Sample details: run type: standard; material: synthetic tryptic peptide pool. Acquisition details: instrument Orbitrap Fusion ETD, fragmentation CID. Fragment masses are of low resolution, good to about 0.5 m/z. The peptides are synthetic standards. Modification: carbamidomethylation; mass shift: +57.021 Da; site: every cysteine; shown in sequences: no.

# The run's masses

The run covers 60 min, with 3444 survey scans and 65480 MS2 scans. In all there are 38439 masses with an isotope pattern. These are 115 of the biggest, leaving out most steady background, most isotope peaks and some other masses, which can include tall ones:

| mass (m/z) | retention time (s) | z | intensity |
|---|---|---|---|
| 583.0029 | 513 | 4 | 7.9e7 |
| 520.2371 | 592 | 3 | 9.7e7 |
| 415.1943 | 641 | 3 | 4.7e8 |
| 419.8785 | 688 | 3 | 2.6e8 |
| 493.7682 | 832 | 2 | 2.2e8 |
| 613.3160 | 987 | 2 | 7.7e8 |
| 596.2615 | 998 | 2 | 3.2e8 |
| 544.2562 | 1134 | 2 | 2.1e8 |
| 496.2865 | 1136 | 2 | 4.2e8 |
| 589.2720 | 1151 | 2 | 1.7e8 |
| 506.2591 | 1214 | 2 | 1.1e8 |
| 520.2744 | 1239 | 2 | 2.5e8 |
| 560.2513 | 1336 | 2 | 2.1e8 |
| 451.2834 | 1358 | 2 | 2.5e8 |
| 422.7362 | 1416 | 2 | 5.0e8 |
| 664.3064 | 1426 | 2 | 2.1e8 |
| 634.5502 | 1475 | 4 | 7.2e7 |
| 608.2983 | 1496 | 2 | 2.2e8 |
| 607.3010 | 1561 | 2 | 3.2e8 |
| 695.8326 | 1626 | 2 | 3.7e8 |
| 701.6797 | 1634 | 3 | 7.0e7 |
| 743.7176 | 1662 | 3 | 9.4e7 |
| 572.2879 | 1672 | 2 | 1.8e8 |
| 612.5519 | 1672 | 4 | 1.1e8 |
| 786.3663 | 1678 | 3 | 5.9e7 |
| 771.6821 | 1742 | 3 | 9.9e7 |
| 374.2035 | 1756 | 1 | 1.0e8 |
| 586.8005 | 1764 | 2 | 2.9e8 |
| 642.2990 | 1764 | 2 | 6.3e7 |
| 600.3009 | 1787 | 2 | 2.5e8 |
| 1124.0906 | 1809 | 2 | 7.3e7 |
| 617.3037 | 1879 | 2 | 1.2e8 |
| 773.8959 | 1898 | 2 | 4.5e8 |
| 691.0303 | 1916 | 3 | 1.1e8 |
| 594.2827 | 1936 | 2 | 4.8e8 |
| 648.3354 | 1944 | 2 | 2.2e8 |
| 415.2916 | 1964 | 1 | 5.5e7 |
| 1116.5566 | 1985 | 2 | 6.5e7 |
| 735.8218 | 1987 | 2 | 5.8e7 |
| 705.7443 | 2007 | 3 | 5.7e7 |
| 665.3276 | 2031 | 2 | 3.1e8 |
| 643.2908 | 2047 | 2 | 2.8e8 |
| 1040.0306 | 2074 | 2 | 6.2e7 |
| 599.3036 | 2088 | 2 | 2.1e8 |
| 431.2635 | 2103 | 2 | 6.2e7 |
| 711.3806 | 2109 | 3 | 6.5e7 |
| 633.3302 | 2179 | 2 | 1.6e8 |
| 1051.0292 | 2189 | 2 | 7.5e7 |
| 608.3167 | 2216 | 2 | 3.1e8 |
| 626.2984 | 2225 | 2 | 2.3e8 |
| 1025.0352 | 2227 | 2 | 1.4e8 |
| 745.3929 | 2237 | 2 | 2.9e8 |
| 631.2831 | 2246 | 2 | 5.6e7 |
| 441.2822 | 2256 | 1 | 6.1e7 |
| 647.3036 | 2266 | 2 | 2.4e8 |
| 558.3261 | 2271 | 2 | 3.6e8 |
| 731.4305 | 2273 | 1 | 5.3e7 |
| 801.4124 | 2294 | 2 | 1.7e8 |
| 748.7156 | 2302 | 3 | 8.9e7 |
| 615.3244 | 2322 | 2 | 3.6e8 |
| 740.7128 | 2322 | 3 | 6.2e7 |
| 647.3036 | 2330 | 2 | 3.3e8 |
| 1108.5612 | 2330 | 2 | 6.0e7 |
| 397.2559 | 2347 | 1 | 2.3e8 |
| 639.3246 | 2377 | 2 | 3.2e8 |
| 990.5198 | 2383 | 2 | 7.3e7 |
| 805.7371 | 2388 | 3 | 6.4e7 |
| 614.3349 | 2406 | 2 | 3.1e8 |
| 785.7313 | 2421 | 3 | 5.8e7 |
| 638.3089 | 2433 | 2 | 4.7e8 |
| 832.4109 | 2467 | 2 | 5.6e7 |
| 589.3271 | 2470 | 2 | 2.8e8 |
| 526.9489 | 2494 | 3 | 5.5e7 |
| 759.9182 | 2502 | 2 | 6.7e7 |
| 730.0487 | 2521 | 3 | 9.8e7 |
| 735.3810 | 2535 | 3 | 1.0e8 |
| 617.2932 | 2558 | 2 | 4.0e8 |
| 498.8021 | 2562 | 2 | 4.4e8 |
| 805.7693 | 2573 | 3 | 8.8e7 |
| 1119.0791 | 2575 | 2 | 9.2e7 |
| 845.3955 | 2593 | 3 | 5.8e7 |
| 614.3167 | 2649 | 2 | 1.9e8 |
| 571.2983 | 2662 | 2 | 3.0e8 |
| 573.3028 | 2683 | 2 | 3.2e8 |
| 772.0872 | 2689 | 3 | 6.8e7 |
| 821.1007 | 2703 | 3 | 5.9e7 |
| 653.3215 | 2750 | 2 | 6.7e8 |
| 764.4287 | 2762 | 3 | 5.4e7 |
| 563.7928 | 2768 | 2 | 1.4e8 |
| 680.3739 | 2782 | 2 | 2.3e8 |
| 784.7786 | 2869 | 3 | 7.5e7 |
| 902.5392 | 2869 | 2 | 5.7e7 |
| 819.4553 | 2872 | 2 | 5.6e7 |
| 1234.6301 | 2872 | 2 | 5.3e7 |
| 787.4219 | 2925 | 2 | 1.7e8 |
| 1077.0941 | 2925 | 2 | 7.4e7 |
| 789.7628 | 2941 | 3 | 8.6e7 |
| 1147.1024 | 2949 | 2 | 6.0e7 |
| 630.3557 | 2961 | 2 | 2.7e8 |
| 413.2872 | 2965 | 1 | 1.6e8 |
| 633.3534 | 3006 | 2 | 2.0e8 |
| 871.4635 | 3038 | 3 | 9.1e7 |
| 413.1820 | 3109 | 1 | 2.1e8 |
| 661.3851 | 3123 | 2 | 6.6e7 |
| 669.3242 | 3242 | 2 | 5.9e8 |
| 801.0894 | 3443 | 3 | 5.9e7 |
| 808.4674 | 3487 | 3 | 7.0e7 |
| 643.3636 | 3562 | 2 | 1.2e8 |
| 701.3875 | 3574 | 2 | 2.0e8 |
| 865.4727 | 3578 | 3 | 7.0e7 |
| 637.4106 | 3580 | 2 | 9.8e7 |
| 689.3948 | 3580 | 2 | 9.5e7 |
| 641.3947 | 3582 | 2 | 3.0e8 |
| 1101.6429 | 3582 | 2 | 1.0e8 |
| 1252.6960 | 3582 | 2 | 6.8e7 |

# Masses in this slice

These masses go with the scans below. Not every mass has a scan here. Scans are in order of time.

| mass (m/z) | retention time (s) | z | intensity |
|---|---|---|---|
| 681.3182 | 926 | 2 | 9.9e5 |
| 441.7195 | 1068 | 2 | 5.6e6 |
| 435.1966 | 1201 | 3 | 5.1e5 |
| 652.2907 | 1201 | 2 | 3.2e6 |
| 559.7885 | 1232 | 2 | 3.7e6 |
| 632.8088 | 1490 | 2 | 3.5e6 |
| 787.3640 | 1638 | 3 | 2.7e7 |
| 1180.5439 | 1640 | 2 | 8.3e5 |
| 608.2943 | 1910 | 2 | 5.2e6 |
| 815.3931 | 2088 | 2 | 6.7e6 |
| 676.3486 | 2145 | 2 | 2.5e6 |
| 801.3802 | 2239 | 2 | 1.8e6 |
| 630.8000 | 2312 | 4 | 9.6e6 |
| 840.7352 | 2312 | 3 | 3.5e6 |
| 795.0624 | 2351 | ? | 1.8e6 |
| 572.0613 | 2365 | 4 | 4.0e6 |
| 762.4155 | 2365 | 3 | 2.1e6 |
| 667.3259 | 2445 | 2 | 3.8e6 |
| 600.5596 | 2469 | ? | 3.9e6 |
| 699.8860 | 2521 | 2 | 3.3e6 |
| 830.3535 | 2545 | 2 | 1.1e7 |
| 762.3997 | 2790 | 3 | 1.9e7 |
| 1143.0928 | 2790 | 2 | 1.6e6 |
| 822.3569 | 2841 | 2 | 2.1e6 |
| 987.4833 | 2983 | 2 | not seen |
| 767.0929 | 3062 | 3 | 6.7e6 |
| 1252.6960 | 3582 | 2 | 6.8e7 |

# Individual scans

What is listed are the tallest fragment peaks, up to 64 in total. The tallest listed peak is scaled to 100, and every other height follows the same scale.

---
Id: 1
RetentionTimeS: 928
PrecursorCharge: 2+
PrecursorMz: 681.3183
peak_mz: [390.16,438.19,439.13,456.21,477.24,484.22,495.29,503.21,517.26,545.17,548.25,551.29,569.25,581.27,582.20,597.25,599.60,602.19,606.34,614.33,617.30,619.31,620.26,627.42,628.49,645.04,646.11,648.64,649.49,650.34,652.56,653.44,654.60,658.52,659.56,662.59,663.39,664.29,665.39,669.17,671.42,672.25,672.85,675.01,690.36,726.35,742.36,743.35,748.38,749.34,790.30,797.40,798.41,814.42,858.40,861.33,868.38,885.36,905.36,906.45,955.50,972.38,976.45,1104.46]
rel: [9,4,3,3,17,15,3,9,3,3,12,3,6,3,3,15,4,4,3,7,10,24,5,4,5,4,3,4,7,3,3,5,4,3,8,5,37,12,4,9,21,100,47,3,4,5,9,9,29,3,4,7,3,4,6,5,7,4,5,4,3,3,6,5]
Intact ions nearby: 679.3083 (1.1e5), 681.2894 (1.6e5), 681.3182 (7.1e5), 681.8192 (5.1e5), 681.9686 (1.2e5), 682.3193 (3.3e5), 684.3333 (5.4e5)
Identified fragments: 390.16 y(3), 477.24 y(4), 484.22 b(4)-NH3, 548.25 y(5), 597.25 b(5)-NH3, 614.33 b(5), 617.30 y(11)²⁺, 619.31 y(6), 620.26 y(6) 13C, 672.25 precursor-H2O²⁺, 726.35 b(6)-NH3, 743.35 b(6), 748.38 y(7), 749.34 y(7) 13C, 797.40 b(7)-NH3, 798.41 b(7)-NH3 13C, 814.42 b(7), 868.38 b(8)-NH3, 885.36 b(8), 972.38 b(9), 976.45 y(9), 1104.46 y(10)
Candidate: QEQDIEAASSQR
Conf.: very high

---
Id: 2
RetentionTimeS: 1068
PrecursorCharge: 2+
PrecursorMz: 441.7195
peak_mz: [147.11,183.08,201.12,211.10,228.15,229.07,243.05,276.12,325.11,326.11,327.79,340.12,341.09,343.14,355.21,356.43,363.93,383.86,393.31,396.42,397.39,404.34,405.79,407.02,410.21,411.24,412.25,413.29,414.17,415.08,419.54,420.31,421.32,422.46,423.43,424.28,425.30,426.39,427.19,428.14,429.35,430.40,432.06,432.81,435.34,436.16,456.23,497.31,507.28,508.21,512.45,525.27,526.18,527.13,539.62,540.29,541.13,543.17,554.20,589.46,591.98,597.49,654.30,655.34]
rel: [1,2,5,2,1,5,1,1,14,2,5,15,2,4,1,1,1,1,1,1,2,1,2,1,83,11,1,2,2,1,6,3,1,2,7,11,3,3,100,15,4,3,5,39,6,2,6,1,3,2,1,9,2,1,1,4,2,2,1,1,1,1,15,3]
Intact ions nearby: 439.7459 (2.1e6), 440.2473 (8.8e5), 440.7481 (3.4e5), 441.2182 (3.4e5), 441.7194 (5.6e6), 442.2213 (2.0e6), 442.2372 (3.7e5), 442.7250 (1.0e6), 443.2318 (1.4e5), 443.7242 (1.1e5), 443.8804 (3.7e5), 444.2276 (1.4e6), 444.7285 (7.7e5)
Identified fragments: 201.12 a(2), 211.10 b(2)-H2O, 229.07 b(2), 325.11 b(3)-H2O, 327.79 y(6)²⁺, 340.12 y(3), 343.14 b(3), 427.19 y(4), 428.14 y(4) 13C, 432.81 precursor-H2O²⁺, 456.23 b(4), 525.27 b(5)-H2O, 526.18 b(5)-H2O 13C, 540.29 y(5), 541.13 y(5) 13C, 543.17 b(5), 654.30 y(6), 655.34 y(6) 13C
Candidate: EVNISPSH
Conf.: very high

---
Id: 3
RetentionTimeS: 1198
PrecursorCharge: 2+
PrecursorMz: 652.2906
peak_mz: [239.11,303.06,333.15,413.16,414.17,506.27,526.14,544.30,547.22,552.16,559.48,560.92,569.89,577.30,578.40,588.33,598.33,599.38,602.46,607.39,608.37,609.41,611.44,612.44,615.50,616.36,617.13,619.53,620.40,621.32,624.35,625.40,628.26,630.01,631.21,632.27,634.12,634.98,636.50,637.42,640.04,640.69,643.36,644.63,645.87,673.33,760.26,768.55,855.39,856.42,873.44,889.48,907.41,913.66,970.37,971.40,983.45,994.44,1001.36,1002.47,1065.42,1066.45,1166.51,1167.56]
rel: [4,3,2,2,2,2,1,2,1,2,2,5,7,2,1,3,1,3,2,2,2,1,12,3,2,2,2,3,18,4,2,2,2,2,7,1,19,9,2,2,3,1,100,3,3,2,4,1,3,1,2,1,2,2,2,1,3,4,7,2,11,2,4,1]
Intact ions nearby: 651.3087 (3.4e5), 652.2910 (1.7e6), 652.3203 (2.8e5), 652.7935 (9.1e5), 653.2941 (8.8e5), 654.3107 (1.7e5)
Identified fragments: 239.11 b(2), 303.06 y(2), 631.21 y(5), 632.27 y(5) 13C, 643.36 precursor-H2O²⁺, 673.33 b(6), 855.39 b(8)-H2O, 856.42 b(8)-H2O 13C, 873.44 b(8), 983.45 b(9)-H2O, 994.44 y(8), 1001.36 b(9), 1002.47 b(9) 13C, 1065.42 y(9), 1066.45 y(9) 13C, 1166.51 y(10), 1167.56 y(10) 13C
Candidate: HTASFESIQHM[Oxidation]
Conf.: very high

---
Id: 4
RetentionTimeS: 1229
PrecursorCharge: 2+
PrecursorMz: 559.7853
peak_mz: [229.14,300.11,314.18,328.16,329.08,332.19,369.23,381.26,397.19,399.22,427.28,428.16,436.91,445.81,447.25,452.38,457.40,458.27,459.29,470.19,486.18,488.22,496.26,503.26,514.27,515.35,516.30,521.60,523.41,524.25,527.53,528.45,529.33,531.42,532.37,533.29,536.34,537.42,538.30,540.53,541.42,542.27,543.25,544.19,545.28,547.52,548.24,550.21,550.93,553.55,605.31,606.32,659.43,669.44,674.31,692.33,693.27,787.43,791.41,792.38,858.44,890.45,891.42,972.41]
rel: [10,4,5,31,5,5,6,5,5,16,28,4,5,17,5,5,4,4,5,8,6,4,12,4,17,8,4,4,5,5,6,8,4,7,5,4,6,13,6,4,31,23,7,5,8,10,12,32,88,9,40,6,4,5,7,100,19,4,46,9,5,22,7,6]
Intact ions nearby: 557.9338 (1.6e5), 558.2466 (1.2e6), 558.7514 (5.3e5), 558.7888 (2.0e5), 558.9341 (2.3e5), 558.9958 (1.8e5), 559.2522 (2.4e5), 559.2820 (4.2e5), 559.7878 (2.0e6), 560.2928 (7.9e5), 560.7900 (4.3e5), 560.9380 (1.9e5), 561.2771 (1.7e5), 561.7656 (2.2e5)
Identified fragments: 229.14 b(2), 300.11 a(3), 314.18 y(3)-H2O, 328.16 b(3), 332.19 y(3), 399.22 a(4), 427.28 b(4), 428.16 b(4) 13C, 445.81 y(9)²⁺, 447.25 y(4), 496.26 b(5)-H2O, 503.26 y(10)²⁺, 514.27 b(5), 548.24 y(5), 550.93 precursor-H2O²⁺, 605.31 y(6), 606.32 y(6) 13C, 674.31 y(7)-H2O, 692.33 y(7), 693.27 y(7) 13C, 787.43 b(8), 791.41 y(8), 792.38 y(8) 13C, 890.45 y(9), 891.42 y(9) 13C, 972.41 b(10)
Candidate: LDVVSGTDGQK
Conf.: high

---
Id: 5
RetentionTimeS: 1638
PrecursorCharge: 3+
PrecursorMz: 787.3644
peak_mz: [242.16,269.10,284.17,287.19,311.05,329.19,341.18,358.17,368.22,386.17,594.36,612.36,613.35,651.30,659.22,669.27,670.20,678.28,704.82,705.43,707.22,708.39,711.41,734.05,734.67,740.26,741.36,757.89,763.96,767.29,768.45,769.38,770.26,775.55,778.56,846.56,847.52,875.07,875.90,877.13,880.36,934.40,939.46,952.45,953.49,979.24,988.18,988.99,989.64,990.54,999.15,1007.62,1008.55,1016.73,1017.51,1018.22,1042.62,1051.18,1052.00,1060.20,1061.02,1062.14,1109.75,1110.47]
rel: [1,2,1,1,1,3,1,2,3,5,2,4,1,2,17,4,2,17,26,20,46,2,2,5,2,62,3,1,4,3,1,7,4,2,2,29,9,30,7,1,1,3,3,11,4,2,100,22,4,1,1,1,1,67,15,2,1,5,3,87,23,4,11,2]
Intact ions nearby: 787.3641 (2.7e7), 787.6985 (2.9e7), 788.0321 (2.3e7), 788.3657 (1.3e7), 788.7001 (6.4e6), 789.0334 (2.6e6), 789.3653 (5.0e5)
Identified fragments: 329.19 b(4), 368.22 b(5)-H2O, 386.17 b(5), 612.36 b(7), 613.35 b(7) 13C, 659.22 y(17)³⁺, 669.27 b(8), 670.20 b(8) 13C, 678.28 y(18)³⁺, 704.82 y(11)²⁺, 707.22 y(19)³⁺, 740.26 y(20)³⁺, 767.29 y(6), 768.45 y(6) 13C, 769.38 y(12)²⁺, 846.56 y(14)²⁺, 875.07 y(15)²⁺, 939.46 y(16)²⁺, 952.45 b(11), 953.49 b(11) 13C, 988.18 y(17)²⁺, 1016.73 y(18)²⁺, 1060.20 y(19)²⁺, 1109.75 y(20)²⁺
Candidate: AAVSGPEGPGEPRQFICNECGK
Conf.: very high

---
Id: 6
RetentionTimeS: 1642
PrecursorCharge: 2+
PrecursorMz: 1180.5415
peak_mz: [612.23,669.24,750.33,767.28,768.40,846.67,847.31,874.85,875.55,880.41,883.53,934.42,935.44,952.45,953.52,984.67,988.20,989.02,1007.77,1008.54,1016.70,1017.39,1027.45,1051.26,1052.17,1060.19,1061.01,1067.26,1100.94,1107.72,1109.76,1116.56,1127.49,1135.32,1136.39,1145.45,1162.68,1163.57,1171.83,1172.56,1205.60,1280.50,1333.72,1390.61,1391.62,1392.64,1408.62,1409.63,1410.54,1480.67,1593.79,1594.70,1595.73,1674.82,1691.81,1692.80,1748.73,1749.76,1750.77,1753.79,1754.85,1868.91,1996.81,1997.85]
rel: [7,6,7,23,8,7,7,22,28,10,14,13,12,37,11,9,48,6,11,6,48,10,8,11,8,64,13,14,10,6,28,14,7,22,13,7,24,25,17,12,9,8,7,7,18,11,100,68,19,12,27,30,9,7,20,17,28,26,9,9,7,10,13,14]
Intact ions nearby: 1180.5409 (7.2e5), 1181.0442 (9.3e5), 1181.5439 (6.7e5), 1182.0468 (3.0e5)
Same neutral mass as scan 5, at another charge and at about the same time. The peaks in common include scan 5's b(11), y(6), y(14)²⁺, y(15)²⁺, y(17)²⁺, y(18)²⁺, y(19)²⁺ and y(20)²⁺.
Identified fragments: 612.23 b(7), 669.24 b(8), 750.33 y(6)-NH3, 767.28 y(6), 768.40 y(6) 13C, 846.67 y(14)²⁺, 874.85 y(15)²⁺, 880.41 y(7), 934.42 b(11)-H2O, 952.45 b(11), 953.52 b(11) 13C, 988.20 y(17)²⁺, 1016.70 y(18)²⁺, 1027.45 y(8), 1060.19 y(19)²⁺, 1107.72 b(21)²⁺, 1109.76 y(20)²⁺, 1171.83 precursor-H2O²⁺, 1205.60 b(13), 1333.72 b(14), 1390.61 y(11)-H2O, 1391.62 y(11)-NH3, 1392.64 y(11)-NH3 13C, 1408.62 y(11), 1409.63 y(11) 13C, 1480.67 b(15), 1593.79 b(16), 1594.70 y(13), 1595.73 y(13) 13C, 1674.82 y(14)-NH3, 1691.81 y(14), 1692.80 y(14) 13C, 1748.73 y(15), 1749.76 y(15) 13C, 1753.79 b(17), 1754.85 b(17) 13C, 1996.81 b(19), 1997.85 b(19) 13C
Candidate: AAVSGPEGPGEPRQFICNECGK
Conf.: very high

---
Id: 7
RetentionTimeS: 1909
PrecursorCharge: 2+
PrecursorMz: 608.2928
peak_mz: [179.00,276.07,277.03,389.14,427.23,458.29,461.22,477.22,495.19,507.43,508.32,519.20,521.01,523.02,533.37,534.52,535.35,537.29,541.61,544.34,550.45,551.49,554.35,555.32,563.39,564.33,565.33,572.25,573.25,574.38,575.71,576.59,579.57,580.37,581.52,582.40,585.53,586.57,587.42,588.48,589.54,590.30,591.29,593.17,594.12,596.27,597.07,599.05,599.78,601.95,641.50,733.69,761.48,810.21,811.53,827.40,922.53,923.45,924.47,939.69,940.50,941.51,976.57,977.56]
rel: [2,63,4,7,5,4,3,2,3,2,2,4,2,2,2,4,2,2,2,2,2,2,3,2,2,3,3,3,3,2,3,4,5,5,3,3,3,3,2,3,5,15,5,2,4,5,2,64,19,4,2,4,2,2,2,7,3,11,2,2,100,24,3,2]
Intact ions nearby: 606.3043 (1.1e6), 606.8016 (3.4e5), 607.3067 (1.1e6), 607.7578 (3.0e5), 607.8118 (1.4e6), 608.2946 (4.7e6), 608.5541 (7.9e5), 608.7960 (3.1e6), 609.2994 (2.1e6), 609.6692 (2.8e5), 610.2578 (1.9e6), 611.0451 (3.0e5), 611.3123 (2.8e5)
Identified fragments: 179.00 y(1), 276.07 y(2), 389.14 y(3), 564.33 b(5)-H2O, 599.05 precursor-H2O²⁺, 827.40 b(8), 922.53 b(9)-H2O, 923.45 b(9)-NH3, 924.47 b(9)-NH3 13C, 940.50 b(9), 941.51 b(9) 13C
Candidate: SFHPLASSLPC
Conf.: high

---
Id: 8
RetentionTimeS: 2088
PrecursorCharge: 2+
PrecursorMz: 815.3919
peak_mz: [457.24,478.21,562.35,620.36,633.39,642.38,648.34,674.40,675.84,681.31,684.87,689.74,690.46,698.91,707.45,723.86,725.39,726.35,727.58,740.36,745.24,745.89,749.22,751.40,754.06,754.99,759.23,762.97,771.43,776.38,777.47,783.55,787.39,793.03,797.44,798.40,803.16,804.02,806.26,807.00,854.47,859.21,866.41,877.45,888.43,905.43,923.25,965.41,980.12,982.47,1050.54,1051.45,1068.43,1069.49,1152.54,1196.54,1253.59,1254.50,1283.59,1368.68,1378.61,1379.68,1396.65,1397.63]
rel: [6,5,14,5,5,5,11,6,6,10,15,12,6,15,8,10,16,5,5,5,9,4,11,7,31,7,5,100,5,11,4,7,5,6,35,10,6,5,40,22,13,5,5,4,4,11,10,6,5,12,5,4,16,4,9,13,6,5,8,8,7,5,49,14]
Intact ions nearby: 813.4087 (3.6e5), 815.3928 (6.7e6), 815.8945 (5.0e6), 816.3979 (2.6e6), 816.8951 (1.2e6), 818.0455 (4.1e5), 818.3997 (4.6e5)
Identified fragments: 478.21 b(4), 562.35 y(5), 620.36 a(6), 648.34 b(6), 684.87 y(12)²⁺, 698.91 b(12)²⁺, 707.45 y(6)-H2O, 725.39 y(6), 726.35 y(6) 13C, 754.06 b(13)-H2O²⁺, 762.97 b(13)²⁺, 776.38 b(7), 777.47 b(7) 13C, 806.26 precursor-H2O²⁺, 854.47 y(7), 877.45 a(8), 888.43 b(8)-NH3, 905.43 b(8), 965.41 y(8)-NH3, 982.47 y(8), 1050.54 b(9)-H2O, 1068.43 b(9), 1069.49 b(9) 13C, 1152.54 y(10), 1196.54 b(10), 1253.59 y(11), 1254.50 y(11) 13C, 1283.59 b(11), 1378.61 b(12)-H2O, 1396.65 b(12), 1397.63 b(12) 13C
Candidate: NFDTGLQEYKSLQS
Conf.: very high

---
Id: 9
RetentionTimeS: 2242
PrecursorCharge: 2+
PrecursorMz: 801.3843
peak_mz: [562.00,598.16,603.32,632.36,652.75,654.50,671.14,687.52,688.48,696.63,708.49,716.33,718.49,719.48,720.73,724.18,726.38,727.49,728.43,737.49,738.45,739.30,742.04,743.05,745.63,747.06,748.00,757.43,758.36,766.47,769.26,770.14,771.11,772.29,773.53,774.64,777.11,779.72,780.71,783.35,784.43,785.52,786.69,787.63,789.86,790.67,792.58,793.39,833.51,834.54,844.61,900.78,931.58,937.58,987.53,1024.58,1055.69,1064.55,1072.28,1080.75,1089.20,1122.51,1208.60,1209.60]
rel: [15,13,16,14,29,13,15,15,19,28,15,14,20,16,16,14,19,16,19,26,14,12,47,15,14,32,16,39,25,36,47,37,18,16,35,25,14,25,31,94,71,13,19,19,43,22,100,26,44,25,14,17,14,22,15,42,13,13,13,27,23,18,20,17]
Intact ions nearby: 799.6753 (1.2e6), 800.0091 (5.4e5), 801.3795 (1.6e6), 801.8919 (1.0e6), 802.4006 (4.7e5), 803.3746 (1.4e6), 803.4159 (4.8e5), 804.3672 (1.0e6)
Identified fragments: 688.48 y(12)²⁺, 718.49 b(7), 742.04 b(13)²⁺, 769.26 y(6), 792.58 precursor-H2O²⁺, 833.51 b(8), 834.54 b(8) 13C, 1208.60 b(11), 1209.60 b(11) 13C
Candidate: LLLLHGADPDYNCT
Conf.: low

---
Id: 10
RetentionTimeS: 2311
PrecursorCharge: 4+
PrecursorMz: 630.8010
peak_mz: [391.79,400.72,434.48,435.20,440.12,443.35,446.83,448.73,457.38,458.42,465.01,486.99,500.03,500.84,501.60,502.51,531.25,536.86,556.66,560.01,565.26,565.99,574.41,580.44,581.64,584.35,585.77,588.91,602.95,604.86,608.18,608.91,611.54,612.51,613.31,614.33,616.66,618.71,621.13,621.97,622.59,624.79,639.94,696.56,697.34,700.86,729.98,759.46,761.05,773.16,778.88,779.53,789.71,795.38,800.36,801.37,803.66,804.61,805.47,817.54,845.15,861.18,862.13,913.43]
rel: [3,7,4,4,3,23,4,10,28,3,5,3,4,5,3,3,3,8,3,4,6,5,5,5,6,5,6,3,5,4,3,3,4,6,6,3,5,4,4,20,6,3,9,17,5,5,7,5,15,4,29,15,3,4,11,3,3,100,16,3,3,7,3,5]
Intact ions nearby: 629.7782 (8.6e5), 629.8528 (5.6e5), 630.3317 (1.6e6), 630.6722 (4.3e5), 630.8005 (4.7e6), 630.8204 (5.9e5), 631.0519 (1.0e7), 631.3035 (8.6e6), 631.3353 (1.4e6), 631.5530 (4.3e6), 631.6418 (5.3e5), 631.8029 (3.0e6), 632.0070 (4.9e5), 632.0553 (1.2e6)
Identified fragments: 457.38 b(8)²⁺, 536.86 y(14)³⁺, 621.97 b(11)²⁺, 639.94 y(11)²⁺, 696.56 y(12)²⁺, 761.05 y(13)²⁺, 778.88 y(20)³⁺, 800.36 b(7), 801.37 b(7) 13C, 804.61 y(14)²⁺, 913.43 b(8)
Candidate: ADFSHNQISEICDLSAYHALTK
Conf.: very high

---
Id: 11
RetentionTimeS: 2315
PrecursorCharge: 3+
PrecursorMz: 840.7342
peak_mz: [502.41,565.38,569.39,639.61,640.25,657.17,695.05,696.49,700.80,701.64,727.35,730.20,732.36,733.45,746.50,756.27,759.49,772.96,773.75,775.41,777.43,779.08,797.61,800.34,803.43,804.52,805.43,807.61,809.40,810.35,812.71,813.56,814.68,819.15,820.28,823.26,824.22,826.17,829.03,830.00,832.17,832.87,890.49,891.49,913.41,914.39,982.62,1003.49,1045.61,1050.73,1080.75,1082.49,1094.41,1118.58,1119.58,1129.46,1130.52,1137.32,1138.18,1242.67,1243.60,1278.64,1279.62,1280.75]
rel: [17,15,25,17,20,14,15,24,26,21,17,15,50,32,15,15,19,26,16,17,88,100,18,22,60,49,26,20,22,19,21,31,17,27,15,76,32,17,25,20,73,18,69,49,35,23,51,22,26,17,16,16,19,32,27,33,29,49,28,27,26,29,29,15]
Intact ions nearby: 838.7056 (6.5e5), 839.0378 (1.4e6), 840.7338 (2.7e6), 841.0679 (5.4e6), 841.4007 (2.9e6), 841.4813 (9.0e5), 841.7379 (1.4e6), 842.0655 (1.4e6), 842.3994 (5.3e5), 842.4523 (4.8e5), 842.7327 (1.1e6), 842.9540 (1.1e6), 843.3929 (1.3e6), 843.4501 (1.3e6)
The same neutral mass as scan 10, in a different charge state and at about the same time. The peaks in common include that scan's b(7), b(8), y(12)²⁺ and y(20)³⁺.
Identified fragments: 502.41 y(9)²⁺, 565.38 b(10)²⁺, 569.39 y(5), 696.49 y(12)²⁺, 732.36 y(6), 759.49 b(13)²⁺, 779.08 y(20)³⁺, 800.34 b(7), 803.43 y(7), 890.49 y(8), 891.49 y(8) 13C, 913.41 b(8), 914.39 b(8) 13C, 1003.49 y(9), 1050.73 y(18)²⁺, 1080.75 b(19)²⁺, 1118.58 y(10), 1119.58 y(10) 13C, 1129.46 b(10), 1130.52 b(10) 13C, 1137.32 b(20)²⁺, 1242.67 b(11), 1243.60 b(11) 13C, 1278.64 y(11), 1279.62 y(11) 13C
Candidate: ADFSHNQISEICDLSAYHALTK
Conf.: very high

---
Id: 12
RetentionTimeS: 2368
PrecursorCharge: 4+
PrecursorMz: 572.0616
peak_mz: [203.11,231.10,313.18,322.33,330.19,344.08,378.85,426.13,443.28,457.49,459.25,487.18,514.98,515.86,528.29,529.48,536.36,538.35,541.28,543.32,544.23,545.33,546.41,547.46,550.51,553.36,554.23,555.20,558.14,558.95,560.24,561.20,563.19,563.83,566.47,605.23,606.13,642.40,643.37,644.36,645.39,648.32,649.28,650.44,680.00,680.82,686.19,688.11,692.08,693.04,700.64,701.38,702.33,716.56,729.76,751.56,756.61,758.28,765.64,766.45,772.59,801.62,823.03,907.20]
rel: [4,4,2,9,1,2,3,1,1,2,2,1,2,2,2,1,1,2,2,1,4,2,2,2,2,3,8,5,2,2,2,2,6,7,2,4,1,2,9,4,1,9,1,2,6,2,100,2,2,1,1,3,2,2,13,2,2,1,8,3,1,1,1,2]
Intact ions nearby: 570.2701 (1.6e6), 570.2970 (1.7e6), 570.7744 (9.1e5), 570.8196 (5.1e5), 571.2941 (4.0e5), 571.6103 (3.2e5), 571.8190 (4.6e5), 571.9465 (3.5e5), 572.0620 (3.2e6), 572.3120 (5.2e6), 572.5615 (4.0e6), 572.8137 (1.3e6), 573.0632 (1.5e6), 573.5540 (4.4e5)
Identified fragments: 203.11 a(2), 231.10 b(2), 322.33 y(6)²⁺, 378.85 y(7)²⁺, 546.41 y(5), 605.23 y(16)³⁺, 643.37 y(6), 648.32 y(17)³⁺, 686.19 y(18)³⁺, 729.76 y(19)³⁺, 765.64 b(13)²⁺
Candidate: VMLETYNHLVSLEIPSSKPK
Conf.: very high

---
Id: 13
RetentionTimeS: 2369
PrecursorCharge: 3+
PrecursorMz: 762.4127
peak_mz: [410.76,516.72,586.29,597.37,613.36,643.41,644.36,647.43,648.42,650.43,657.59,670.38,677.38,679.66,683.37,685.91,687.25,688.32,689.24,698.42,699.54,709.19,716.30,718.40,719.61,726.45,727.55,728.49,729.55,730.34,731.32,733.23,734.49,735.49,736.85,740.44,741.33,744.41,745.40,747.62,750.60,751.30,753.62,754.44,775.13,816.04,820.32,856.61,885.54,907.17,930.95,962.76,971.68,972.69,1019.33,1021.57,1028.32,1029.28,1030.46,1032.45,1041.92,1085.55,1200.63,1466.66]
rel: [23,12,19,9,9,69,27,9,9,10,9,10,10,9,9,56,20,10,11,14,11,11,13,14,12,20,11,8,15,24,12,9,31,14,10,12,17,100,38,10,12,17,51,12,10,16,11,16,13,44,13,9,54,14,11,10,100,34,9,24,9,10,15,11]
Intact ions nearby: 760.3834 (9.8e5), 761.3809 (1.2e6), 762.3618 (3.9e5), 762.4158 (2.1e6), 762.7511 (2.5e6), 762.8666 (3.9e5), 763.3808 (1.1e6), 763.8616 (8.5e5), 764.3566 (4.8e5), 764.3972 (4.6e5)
Same neutral mass as scan 12, in a different charge state and at about the same time. The peaks in common include that scan's y(6), y(18)³⁺ and y(19)³⁺.
Identified fragments: 643.41 y(6), 685.91 y(18)³⁺, 718.40 y(13)²⁺, 729.55 y(19)³⁺, 775.13 y(14)²⁺, 856.61 y(15)²⁺, 885.54 y(8), 907.17 y(16)²⁺, 971.68 y(17)²⁺, 1021.57 b(18)²⁺, 1028.32 y(18)²⁺, 1085.55 y(10), 1200.63 b(10)
Candidate: VMLETYNHLVSLEIPSSKPK
Conf.: very high

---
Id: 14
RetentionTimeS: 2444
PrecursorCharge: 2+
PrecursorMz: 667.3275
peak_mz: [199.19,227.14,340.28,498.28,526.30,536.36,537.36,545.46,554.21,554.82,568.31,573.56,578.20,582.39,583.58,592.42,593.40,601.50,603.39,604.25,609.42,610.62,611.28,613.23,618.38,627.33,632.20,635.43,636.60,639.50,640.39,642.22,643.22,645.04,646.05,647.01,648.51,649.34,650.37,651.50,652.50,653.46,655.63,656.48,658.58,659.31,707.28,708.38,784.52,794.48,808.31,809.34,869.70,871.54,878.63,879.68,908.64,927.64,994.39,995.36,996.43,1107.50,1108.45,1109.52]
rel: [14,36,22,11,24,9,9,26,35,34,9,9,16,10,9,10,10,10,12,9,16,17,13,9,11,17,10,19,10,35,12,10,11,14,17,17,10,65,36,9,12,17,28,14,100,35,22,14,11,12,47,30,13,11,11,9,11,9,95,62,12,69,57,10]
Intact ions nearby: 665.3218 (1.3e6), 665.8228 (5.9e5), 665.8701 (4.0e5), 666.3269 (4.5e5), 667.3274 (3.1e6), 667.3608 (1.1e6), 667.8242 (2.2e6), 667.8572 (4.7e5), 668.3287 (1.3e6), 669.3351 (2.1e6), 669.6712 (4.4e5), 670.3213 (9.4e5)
Identified fragments: 199.19 a(2), 227.14 b(2), 340.28 b(3), 526.30 b(4), 554.21 y(9)²⁺, 578.20 y(5), 609.42 b(5)-H2O, 627.33 b(5), 658.58 precursor-H2O²⁺, 707.28 y(6), 808.31 y(7), 809.34 y(7) 13C, 871.54 b(7), 994.39 y(8), 995.36 y(8) 13C, 1107.50 y(9), 1108.45 y(9) 13C
Candidate: ILIWTEDGHSY
Conf.: very high

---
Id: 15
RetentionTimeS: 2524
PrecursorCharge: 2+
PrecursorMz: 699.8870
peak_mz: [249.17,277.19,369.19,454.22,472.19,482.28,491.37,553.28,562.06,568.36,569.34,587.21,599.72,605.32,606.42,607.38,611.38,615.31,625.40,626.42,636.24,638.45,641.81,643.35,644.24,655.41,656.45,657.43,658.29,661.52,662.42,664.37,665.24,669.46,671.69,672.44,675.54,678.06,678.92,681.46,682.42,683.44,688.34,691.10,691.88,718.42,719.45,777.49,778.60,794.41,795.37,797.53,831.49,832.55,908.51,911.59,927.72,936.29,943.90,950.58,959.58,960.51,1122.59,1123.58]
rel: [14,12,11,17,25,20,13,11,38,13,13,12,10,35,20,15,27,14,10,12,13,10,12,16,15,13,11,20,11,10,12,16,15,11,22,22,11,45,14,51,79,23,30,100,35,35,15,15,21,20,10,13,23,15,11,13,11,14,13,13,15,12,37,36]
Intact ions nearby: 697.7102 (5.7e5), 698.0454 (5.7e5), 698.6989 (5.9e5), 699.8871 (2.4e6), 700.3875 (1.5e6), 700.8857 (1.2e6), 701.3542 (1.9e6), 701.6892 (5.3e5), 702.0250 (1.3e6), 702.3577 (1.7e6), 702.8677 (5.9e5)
Identified fragments: 249.17 a(2), 277.19 b(2), 491.37 y(5), 562.06 y(10)²⁺, 568.36 b(4), 605.32 y(6), 664.37 b(5)-NH3, 681.46 b(5), 691.10 precursor-H2O²⁺, 718.42 y(7), 719.45 y(7) 13C, 777.49 b(6)-NH3, 794.41 b(6), 795.37 b(6) 13C, 831.49 y(8), 832.55 y(8) 13C, 908.51 b(7), 959.58 y(9), 1122.59 y(10)
Candidate: YIYQLLNSGLSK
Conf.: very high

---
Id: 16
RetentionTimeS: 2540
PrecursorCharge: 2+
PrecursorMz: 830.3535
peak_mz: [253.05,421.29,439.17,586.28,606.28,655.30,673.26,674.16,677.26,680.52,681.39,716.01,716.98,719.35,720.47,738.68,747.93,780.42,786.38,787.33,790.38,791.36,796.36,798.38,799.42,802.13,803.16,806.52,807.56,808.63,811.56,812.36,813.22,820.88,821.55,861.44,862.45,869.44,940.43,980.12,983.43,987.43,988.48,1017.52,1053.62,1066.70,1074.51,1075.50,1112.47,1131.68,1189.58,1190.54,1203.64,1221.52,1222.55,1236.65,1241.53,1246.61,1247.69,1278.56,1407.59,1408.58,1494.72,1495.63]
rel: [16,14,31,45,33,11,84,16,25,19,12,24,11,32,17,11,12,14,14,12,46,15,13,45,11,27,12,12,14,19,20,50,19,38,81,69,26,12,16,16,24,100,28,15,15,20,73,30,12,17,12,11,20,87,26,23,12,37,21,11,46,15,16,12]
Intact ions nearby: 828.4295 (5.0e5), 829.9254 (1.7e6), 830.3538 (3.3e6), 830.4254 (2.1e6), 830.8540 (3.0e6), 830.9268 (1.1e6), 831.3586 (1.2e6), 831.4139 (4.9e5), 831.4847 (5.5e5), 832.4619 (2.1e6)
Identified fragments: 253.05 y(2), 439.17 y(4), 586.28 y(5), 655.30 y(6)-H2O, 673.26 y(6), 674.16 y(6) 13C, 677.26 b(6), 747.93 b(13)²⁺, 796.36 a(7), 821.55 precursor-H2O²⁺, 983.43 y(8), 987.43 b(8), 988.48 b(8) 13C, 1074.51 b(9), 1075.50 b(9) 13C, 1112.47 y(9), 1203.64 b(10)-H2O, 1221.52 b(10), 1222.55 b(10) 13C, 1241.53 y(10), 1278.56 b(11), 1407.59 b(12), 1408.58 b(12) 13C, 1494.72 b(13), 1495.63 b(13) 13C
Candidate: HAPLEEFYSFGESM[Oxidation]
Conf.: very high

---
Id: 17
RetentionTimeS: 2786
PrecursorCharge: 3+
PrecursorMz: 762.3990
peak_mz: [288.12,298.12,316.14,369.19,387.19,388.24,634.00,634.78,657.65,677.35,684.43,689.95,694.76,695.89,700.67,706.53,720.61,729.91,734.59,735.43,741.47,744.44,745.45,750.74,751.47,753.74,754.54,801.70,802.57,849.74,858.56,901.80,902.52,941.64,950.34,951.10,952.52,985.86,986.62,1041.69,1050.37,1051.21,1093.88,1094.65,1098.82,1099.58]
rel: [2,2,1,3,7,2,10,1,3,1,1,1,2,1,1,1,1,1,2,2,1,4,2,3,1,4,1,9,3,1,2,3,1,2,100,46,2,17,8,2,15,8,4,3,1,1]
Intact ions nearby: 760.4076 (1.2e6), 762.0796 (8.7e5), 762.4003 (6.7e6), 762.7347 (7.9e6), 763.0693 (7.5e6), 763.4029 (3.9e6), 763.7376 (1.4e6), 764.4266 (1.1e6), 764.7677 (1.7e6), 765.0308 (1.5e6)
Identified fragments: 288.12 a(3), 298.12 b(3)-H2O, 634.00 y(18)³⁺, 657.65 y(19)³⁺, 801.70 y(15)²⁺, 901.80 y(17)²⁺, 950.34 y(18)²⁺, 985.86 y(19)²⁺, 1050.37 y(20)²⁺, 1093.88 y(21)²⁺
Candidate: VSEAPSLPVVFIDGHYLGGAEK
Conf.: high

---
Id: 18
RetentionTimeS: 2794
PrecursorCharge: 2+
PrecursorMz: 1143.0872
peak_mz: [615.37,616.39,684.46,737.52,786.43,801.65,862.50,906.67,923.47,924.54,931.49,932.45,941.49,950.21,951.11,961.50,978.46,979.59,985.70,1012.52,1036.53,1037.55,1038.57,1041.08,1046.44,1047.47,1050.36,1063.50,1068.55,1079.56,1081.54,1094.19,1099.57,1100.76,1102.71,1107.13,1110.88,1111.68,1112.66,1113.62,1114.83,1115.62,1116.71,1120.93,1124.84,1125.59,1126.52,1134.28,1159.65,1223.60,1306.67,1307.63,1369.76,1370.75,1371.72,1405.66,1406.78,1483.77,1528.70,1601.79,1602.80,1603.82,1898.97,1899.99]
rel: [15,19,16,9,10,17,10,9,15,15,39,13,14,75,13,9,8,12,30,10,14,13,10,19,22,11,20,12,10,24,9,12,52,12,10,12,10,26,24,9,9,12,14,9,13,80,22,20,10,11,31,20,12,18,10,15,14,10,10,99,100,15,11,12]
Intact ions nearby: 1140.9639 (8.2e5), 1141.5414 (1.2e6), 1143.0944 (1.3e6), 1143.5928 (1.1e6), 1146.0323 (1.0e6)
Same neutral mass as scan 17, in a different charge state and at about the same time. The peaks in common include scan 17's y(15)²⁺, y(18)²⁺ and y(19)²⁺.
Identified fragments: 684.46 b(7), 737.52 y(7), 801.65 y(15)²⁺, 862.50 b(9)-H2O, 931.49 y(9), 932.45 y(9) 13C, 950.21 y(18)²⁺, 961.50 b(10)-H2O, 979.59 b(10), 985.70 y(19)²⁺, 1046.44 y(10), 1047.47 y(10) 13C, 1134.28 precursor-H2O²⁺, 1159.65 y(11), 1306.67 y(12), 1307.63 y(12) 13C, 1405.66 y(13), 1406.78 y(13) 13C, 1601.79 y(15), 1602.80 y(15) 13C, 1898.97 y(18), 1899.99 y(18) 13C
Candidate: VSEAPSLPVVFIDGHYLGGAEK
Conf.: high

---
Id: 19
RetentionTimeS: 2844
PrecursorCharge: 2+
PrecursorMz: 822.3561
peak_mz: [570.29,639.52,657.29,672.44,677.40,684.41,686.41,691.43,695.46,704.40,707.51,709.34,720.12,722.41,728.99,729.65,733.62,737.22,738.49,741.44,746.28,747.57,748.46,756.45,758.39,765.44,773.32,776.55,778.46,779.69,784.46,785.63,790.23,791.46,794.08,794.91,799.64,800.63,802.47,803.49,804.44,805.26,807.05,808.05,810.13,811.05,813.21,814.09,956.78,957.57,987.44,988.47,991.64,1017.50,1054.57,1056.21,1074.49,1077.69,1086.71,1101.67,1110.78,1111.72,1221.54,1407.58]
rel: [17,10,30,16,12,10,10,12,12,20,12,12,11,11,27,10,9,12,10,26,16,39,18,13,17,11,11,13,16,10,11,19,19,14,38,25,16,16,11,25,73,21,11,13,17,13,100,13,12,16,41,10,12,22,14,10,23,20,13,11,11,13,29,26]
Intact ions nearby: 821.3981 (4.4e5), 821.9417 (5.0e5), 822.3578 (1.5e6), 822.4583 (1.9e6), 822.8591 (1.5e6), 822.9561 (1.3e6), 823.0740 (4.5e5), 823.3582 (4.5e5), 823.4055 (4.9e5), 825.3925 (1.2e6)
Relative to scan 16, this peptide measures about 15.99 Da lighter. Shared peaks include scan 16's b(6), b(8), b(9), b(10) and b(12). Shifted by that mass: that scan's y(5) to 570.29, y(6) to 657.29.
Identified fragments: 570.29 y(5), 657.29 y(6), 677.40 b(6), 813.21 precursor-H2O²⁺, 987.44 b(8), 988.47 b(8) 13C, 1074.49 b(9), 1221.54 b(10), 1407.58 b(12)
Candidate: HAPLEEFYSFGESM
Conf.: very high

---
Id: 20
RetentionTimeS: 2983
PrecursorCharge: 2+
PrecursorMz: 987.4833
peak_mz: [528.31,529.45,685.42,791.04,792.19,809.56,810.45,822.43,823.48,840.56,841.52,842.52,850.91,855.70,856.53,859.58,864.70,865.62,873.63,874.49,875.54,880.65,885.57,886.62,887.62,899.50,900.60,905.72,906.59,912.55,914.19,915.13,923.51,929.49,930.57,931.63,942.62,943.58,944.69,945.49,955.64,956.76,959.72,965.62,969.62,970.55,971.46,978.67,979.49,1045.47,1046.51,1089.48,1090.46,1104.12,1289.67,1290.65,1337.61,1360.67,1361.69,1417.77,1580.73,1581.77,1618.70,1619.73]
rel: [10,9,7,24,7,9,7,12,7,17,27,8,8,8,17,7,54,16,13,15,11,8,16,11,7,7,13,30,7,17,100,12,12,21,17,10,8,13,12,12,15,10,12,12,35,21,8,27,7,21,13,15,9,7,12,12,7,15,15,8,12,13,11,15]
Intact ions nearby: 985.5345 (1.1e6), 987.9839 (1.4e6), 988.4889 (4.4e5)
Identified fragments: 685.42 y(6), 791.04 b(13)²⁺, 864.70 b(14)²⁺, 885.57 b(7), 886.62 b(7) 13C, 914.19 b(15)²⁺, 929.49 y(8), 978.67 precursor-H2O²⁺, 1045.47 b(8), 1046.51 b(8) 13C, 1089.48 y(9), 1090.46 y(9) 13C, 1289.67 b(10), 1290.65 b(10) 13C, 1360.67 b(11), 1361.69 b(11) 13C, 1417.77 b(12), 1580.73 b(13), 1581.77 b(13) 13C, 1618.70 y(13)
Candidate: NLQPRIYCPFAGYFVE
Conf.: very high

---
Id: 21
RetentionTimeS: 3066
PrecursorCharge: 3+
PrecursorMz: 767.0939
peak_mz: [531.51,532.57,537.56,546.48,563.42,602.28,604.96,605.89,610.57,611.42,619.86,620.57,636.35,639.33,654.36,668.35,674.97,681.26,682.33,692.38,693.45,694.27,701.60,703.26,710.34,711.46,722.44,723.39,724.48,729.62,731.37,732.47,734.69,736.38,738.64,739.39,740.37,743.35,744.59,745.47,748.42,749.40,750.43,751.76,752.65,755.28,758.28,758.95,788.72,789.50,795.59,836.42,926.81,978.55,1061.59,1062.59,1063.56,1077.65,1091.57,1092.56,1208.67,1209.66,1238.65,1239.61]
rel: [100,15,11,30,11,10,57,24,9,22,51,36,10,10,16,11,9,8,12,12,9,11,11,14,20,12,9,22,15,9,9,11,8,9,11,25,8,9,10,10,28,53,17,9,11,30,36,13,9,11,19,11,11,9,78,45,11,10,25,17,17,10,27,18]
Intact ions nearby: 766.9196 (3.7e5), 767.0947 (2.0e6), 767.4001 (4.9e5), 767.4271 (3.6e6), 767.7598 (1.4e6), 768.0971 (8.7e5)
Identified fragments: 531.51 y(9)²⁺, 546.48 b(10)²⁺, 604.96 y(10)²⁺, 619.86 b(11)²⁺, 639.33 b(5), 668.35 b(12)²⁺, 692.38 b(6)-H2O, 710.34 b(6), 723.39 y(6), 732.47 b(13)²⁺, 795.59 y(14)²⁺, 836.42 y(7), 978.55 b(9), 1061.59 y(9), 1062.59 y(9) 13C, 1091.57 b(10), 1092.56 b(10) 13C, 1208.67 y(10), 1209.66 y(10) 13C, 1238.65 b(11), 1239.61 b(11) 13C
Candidate: IFHQLAPNGIFPQLFQSTIK
Conf.: high

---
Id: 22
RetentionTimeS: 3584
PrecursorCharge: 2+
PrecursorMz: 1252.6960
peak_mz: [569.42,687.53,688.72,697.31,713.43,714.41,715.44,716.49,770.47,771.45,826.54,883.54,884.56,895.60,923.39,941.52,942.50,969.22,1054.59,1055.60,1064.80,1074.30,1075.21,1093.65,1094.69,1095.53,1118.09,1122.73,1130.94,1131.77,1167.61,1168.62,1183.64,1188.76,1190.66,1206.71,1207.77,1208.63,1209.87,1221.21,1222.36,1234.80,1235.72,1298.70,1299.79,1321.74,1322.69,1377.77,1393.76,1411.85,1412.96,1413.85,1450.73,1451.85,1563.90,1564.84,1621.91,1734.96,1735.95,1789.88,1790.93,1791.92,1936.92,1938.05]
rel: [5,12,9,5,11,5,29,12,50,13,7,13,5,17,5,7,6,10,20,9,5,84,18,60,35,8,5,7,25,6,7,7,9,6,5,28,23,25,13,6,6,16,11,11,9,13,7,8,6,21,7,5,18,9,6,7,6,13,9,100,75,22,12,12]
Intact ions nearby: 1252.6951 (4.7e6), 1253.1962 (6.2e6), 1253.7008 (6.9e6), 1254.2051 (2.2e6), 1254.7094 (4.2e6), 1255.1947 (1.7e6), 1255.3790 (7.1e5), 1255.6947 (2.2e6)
Identified fragments: 687.53 a(6), 697.31 b(6)-H2O, 713.43 y(6), 714.41 y(6) 13C, 715.44 b(6), 716.49 b(6) 13C, 770.47 y(7), 771.45 y(7) 13C, 883.54 y(8), 884.56 y(8) 13C, 895.60 y(16)²⁺, 923.39 b(8)-H2O, 941.52 b(8), 969.22 y(17)²⁺, 1054.59 b(9), 1055.60 b(9) 13C, 1074.30 y(19)²⁺, 1093.65 y(10), 1094.69 y(10) 13C, 1130.94 y(20)²⁺, 1183.64 b(10), 1188.76 y(11)-H2O, 1206.71 y(11), 1207.77 y(11) 13C, 1298.70 b(11), 1299.79 b(11) 13C, 1321.74 y(12), 1322.69 y(12) 13C, 1393.76 b(12)-H2O, 1411.85 b(12), 1412.96 b(12) 13C, 1450.73 y(13), 1451.85 y(13) 13C, 1563.90 y(14), 1564.84 y(14) 13C, 1621.91 b(14), 1734.96 b(15), 1735.95 b(15) 13C, 1789.88 y(16), 1790.93 y(16) 13C, 1936.92 y(17), 1938.05 y(17) 13C
Candidate: PFLPLFPELEDLPLLGPEQLAR
Conf.: very high

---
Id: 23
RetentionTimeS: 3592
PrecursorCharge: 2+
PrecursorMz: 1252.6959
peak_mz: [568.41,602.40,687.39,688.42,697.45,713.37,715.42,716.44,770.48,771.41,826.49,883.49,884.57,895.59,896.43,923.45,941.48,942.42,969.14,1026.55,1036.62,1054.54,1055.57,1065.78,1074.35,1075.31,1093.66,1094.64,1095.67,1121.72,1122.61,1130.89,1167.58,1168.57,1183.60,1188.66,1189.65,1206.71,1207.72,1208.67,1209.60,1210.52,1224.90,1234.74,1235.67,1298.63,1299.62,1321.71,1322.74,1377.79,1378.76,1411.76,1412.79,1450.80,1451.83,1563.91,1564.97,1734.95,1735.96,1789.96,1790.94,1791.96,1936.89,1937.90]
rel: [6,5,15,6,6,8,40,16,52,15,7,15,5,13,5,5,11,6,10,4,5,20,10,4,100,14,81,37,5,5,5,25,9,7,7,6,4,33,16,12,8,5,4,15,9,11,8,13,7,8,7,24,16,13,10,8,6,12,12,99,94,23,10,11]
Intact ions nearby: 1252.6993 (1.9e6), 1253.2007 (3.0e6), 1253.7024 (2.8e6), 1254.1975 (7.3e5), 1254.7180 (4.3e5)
The same precursor as scan 22 and at about the same time. Recurring here: scan 22's y(13), y(14), y(16), y(16)²⁺, y(17), y(17)²⁺, y(19)²⁺ and y(20)²⁺.
Identified fragments: 568.41 b(5), 687.39 a(6), 697.45 b(6)-H2O, 713.37 y(6), 715.42 b(6), 716.44 b(6) 13C, 770.48 y(7), 771.41 y(7) 13C, 883.49 y(8), 884.57 y(8) 13C, 895.59 y(16)²⁺, 923.45 b(8)-H2O, 941.48 b(8), 942.42 b(8) 13C, 969.14 y(17)²⁺, 1026.55 a(9), 1036.62 b(9)-H2O, 1054.54 b(9), 1055.57 b(9) 13C, 1074.35 y(19)²⁺, 1093.66 y(10), 1094.64 y(10) 13C, 1121.72 y(20)-H2O²⁺, 1130.89 y(20)²⁺, 1183.60 b(10), 1188.66 y(11)-H2O, 1206.71 y(11), 1207.72 y(11) 13C, 1298.63 b(11), 1299.62 b(11) 13C, 1321.71 y(12), 1322.74 y(12) 13C, 1411.76 b(12), 1412.79 b(12) 13C, 1450.80 y(13), 1451.83 y(13) 13C, 1563.91 y(14), 1564.97 y(14) 13C, 1734.95 b(15), 1735.96 b(15) 13C, 1789.96 y(16), 1790.94 y(16) 13C, 1936.89 y(17), 1937.90 y(17) 13C
Candidate: PFLPLFPELEDLPLLGPEQLAR
Conf.: very high

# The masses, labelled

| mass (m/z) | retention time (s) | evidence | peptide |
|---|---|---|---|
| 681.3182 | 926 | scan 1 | QEQDIEAASSQR |
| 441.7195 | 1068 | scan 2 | EVNISPSH |
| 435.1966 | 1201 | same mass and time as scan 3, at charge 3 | HTASFESIQHM[Oxidation] |
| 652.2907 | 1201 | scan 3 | HTASFESIQHM[Oxidation] |
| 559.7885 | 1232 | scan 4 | LDVVSGTDGQK |
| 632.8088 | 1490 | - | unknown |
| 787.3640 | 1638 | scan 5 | AAVSGPEGPGEPRQFICNECGK |
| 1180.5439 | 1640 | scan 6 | AAVSGPEGPGEPRQFICNECGK |
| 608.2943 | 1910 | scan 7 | SFHPLASSLPC |
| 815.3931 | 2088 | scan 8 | NFDTGLQEYKSLQS |
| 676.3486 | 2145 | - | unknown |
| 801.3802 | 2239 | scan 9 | LLLLHGADPDYNCT (uncertain) |
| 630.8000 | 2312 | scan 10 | ADFSHNQISEICDLSAYHALTK |
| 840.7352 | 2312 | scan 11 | ADFSHNQISEICDLSAYHALTK |
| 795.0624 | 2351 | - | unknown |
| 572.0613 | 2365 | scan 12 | VMLETYNHLVSLEIPSSKPK |
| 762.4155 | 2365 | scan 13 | VMLETYNHLVSLEIPSSKPK |
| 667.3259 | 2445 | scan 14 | ILIWTEDGHSY |
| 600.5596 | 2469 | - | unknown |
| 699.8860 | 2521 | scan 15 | YIYQLLNSGLSK |
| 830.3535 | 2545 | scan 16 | HAPLEEFYSFGESM[Oxidation] |
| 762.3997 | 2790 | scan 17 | VSEAPSLPVVFIDGHYLGGAEK |
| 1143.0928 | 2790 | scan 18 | VSEAPSLPVVFIDGHYLGGAEK |
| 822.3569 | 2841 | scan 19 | HAPLEEFYSFGESM |
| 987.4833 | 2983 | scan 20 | NLQPRIYCPFAGYFVE |
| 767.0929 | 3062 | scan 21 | IFHQLAPNGIFPQLFQSTIK |
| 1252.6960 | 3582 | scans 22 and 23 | PFLPLFPELEDLPLLGPEQLAR |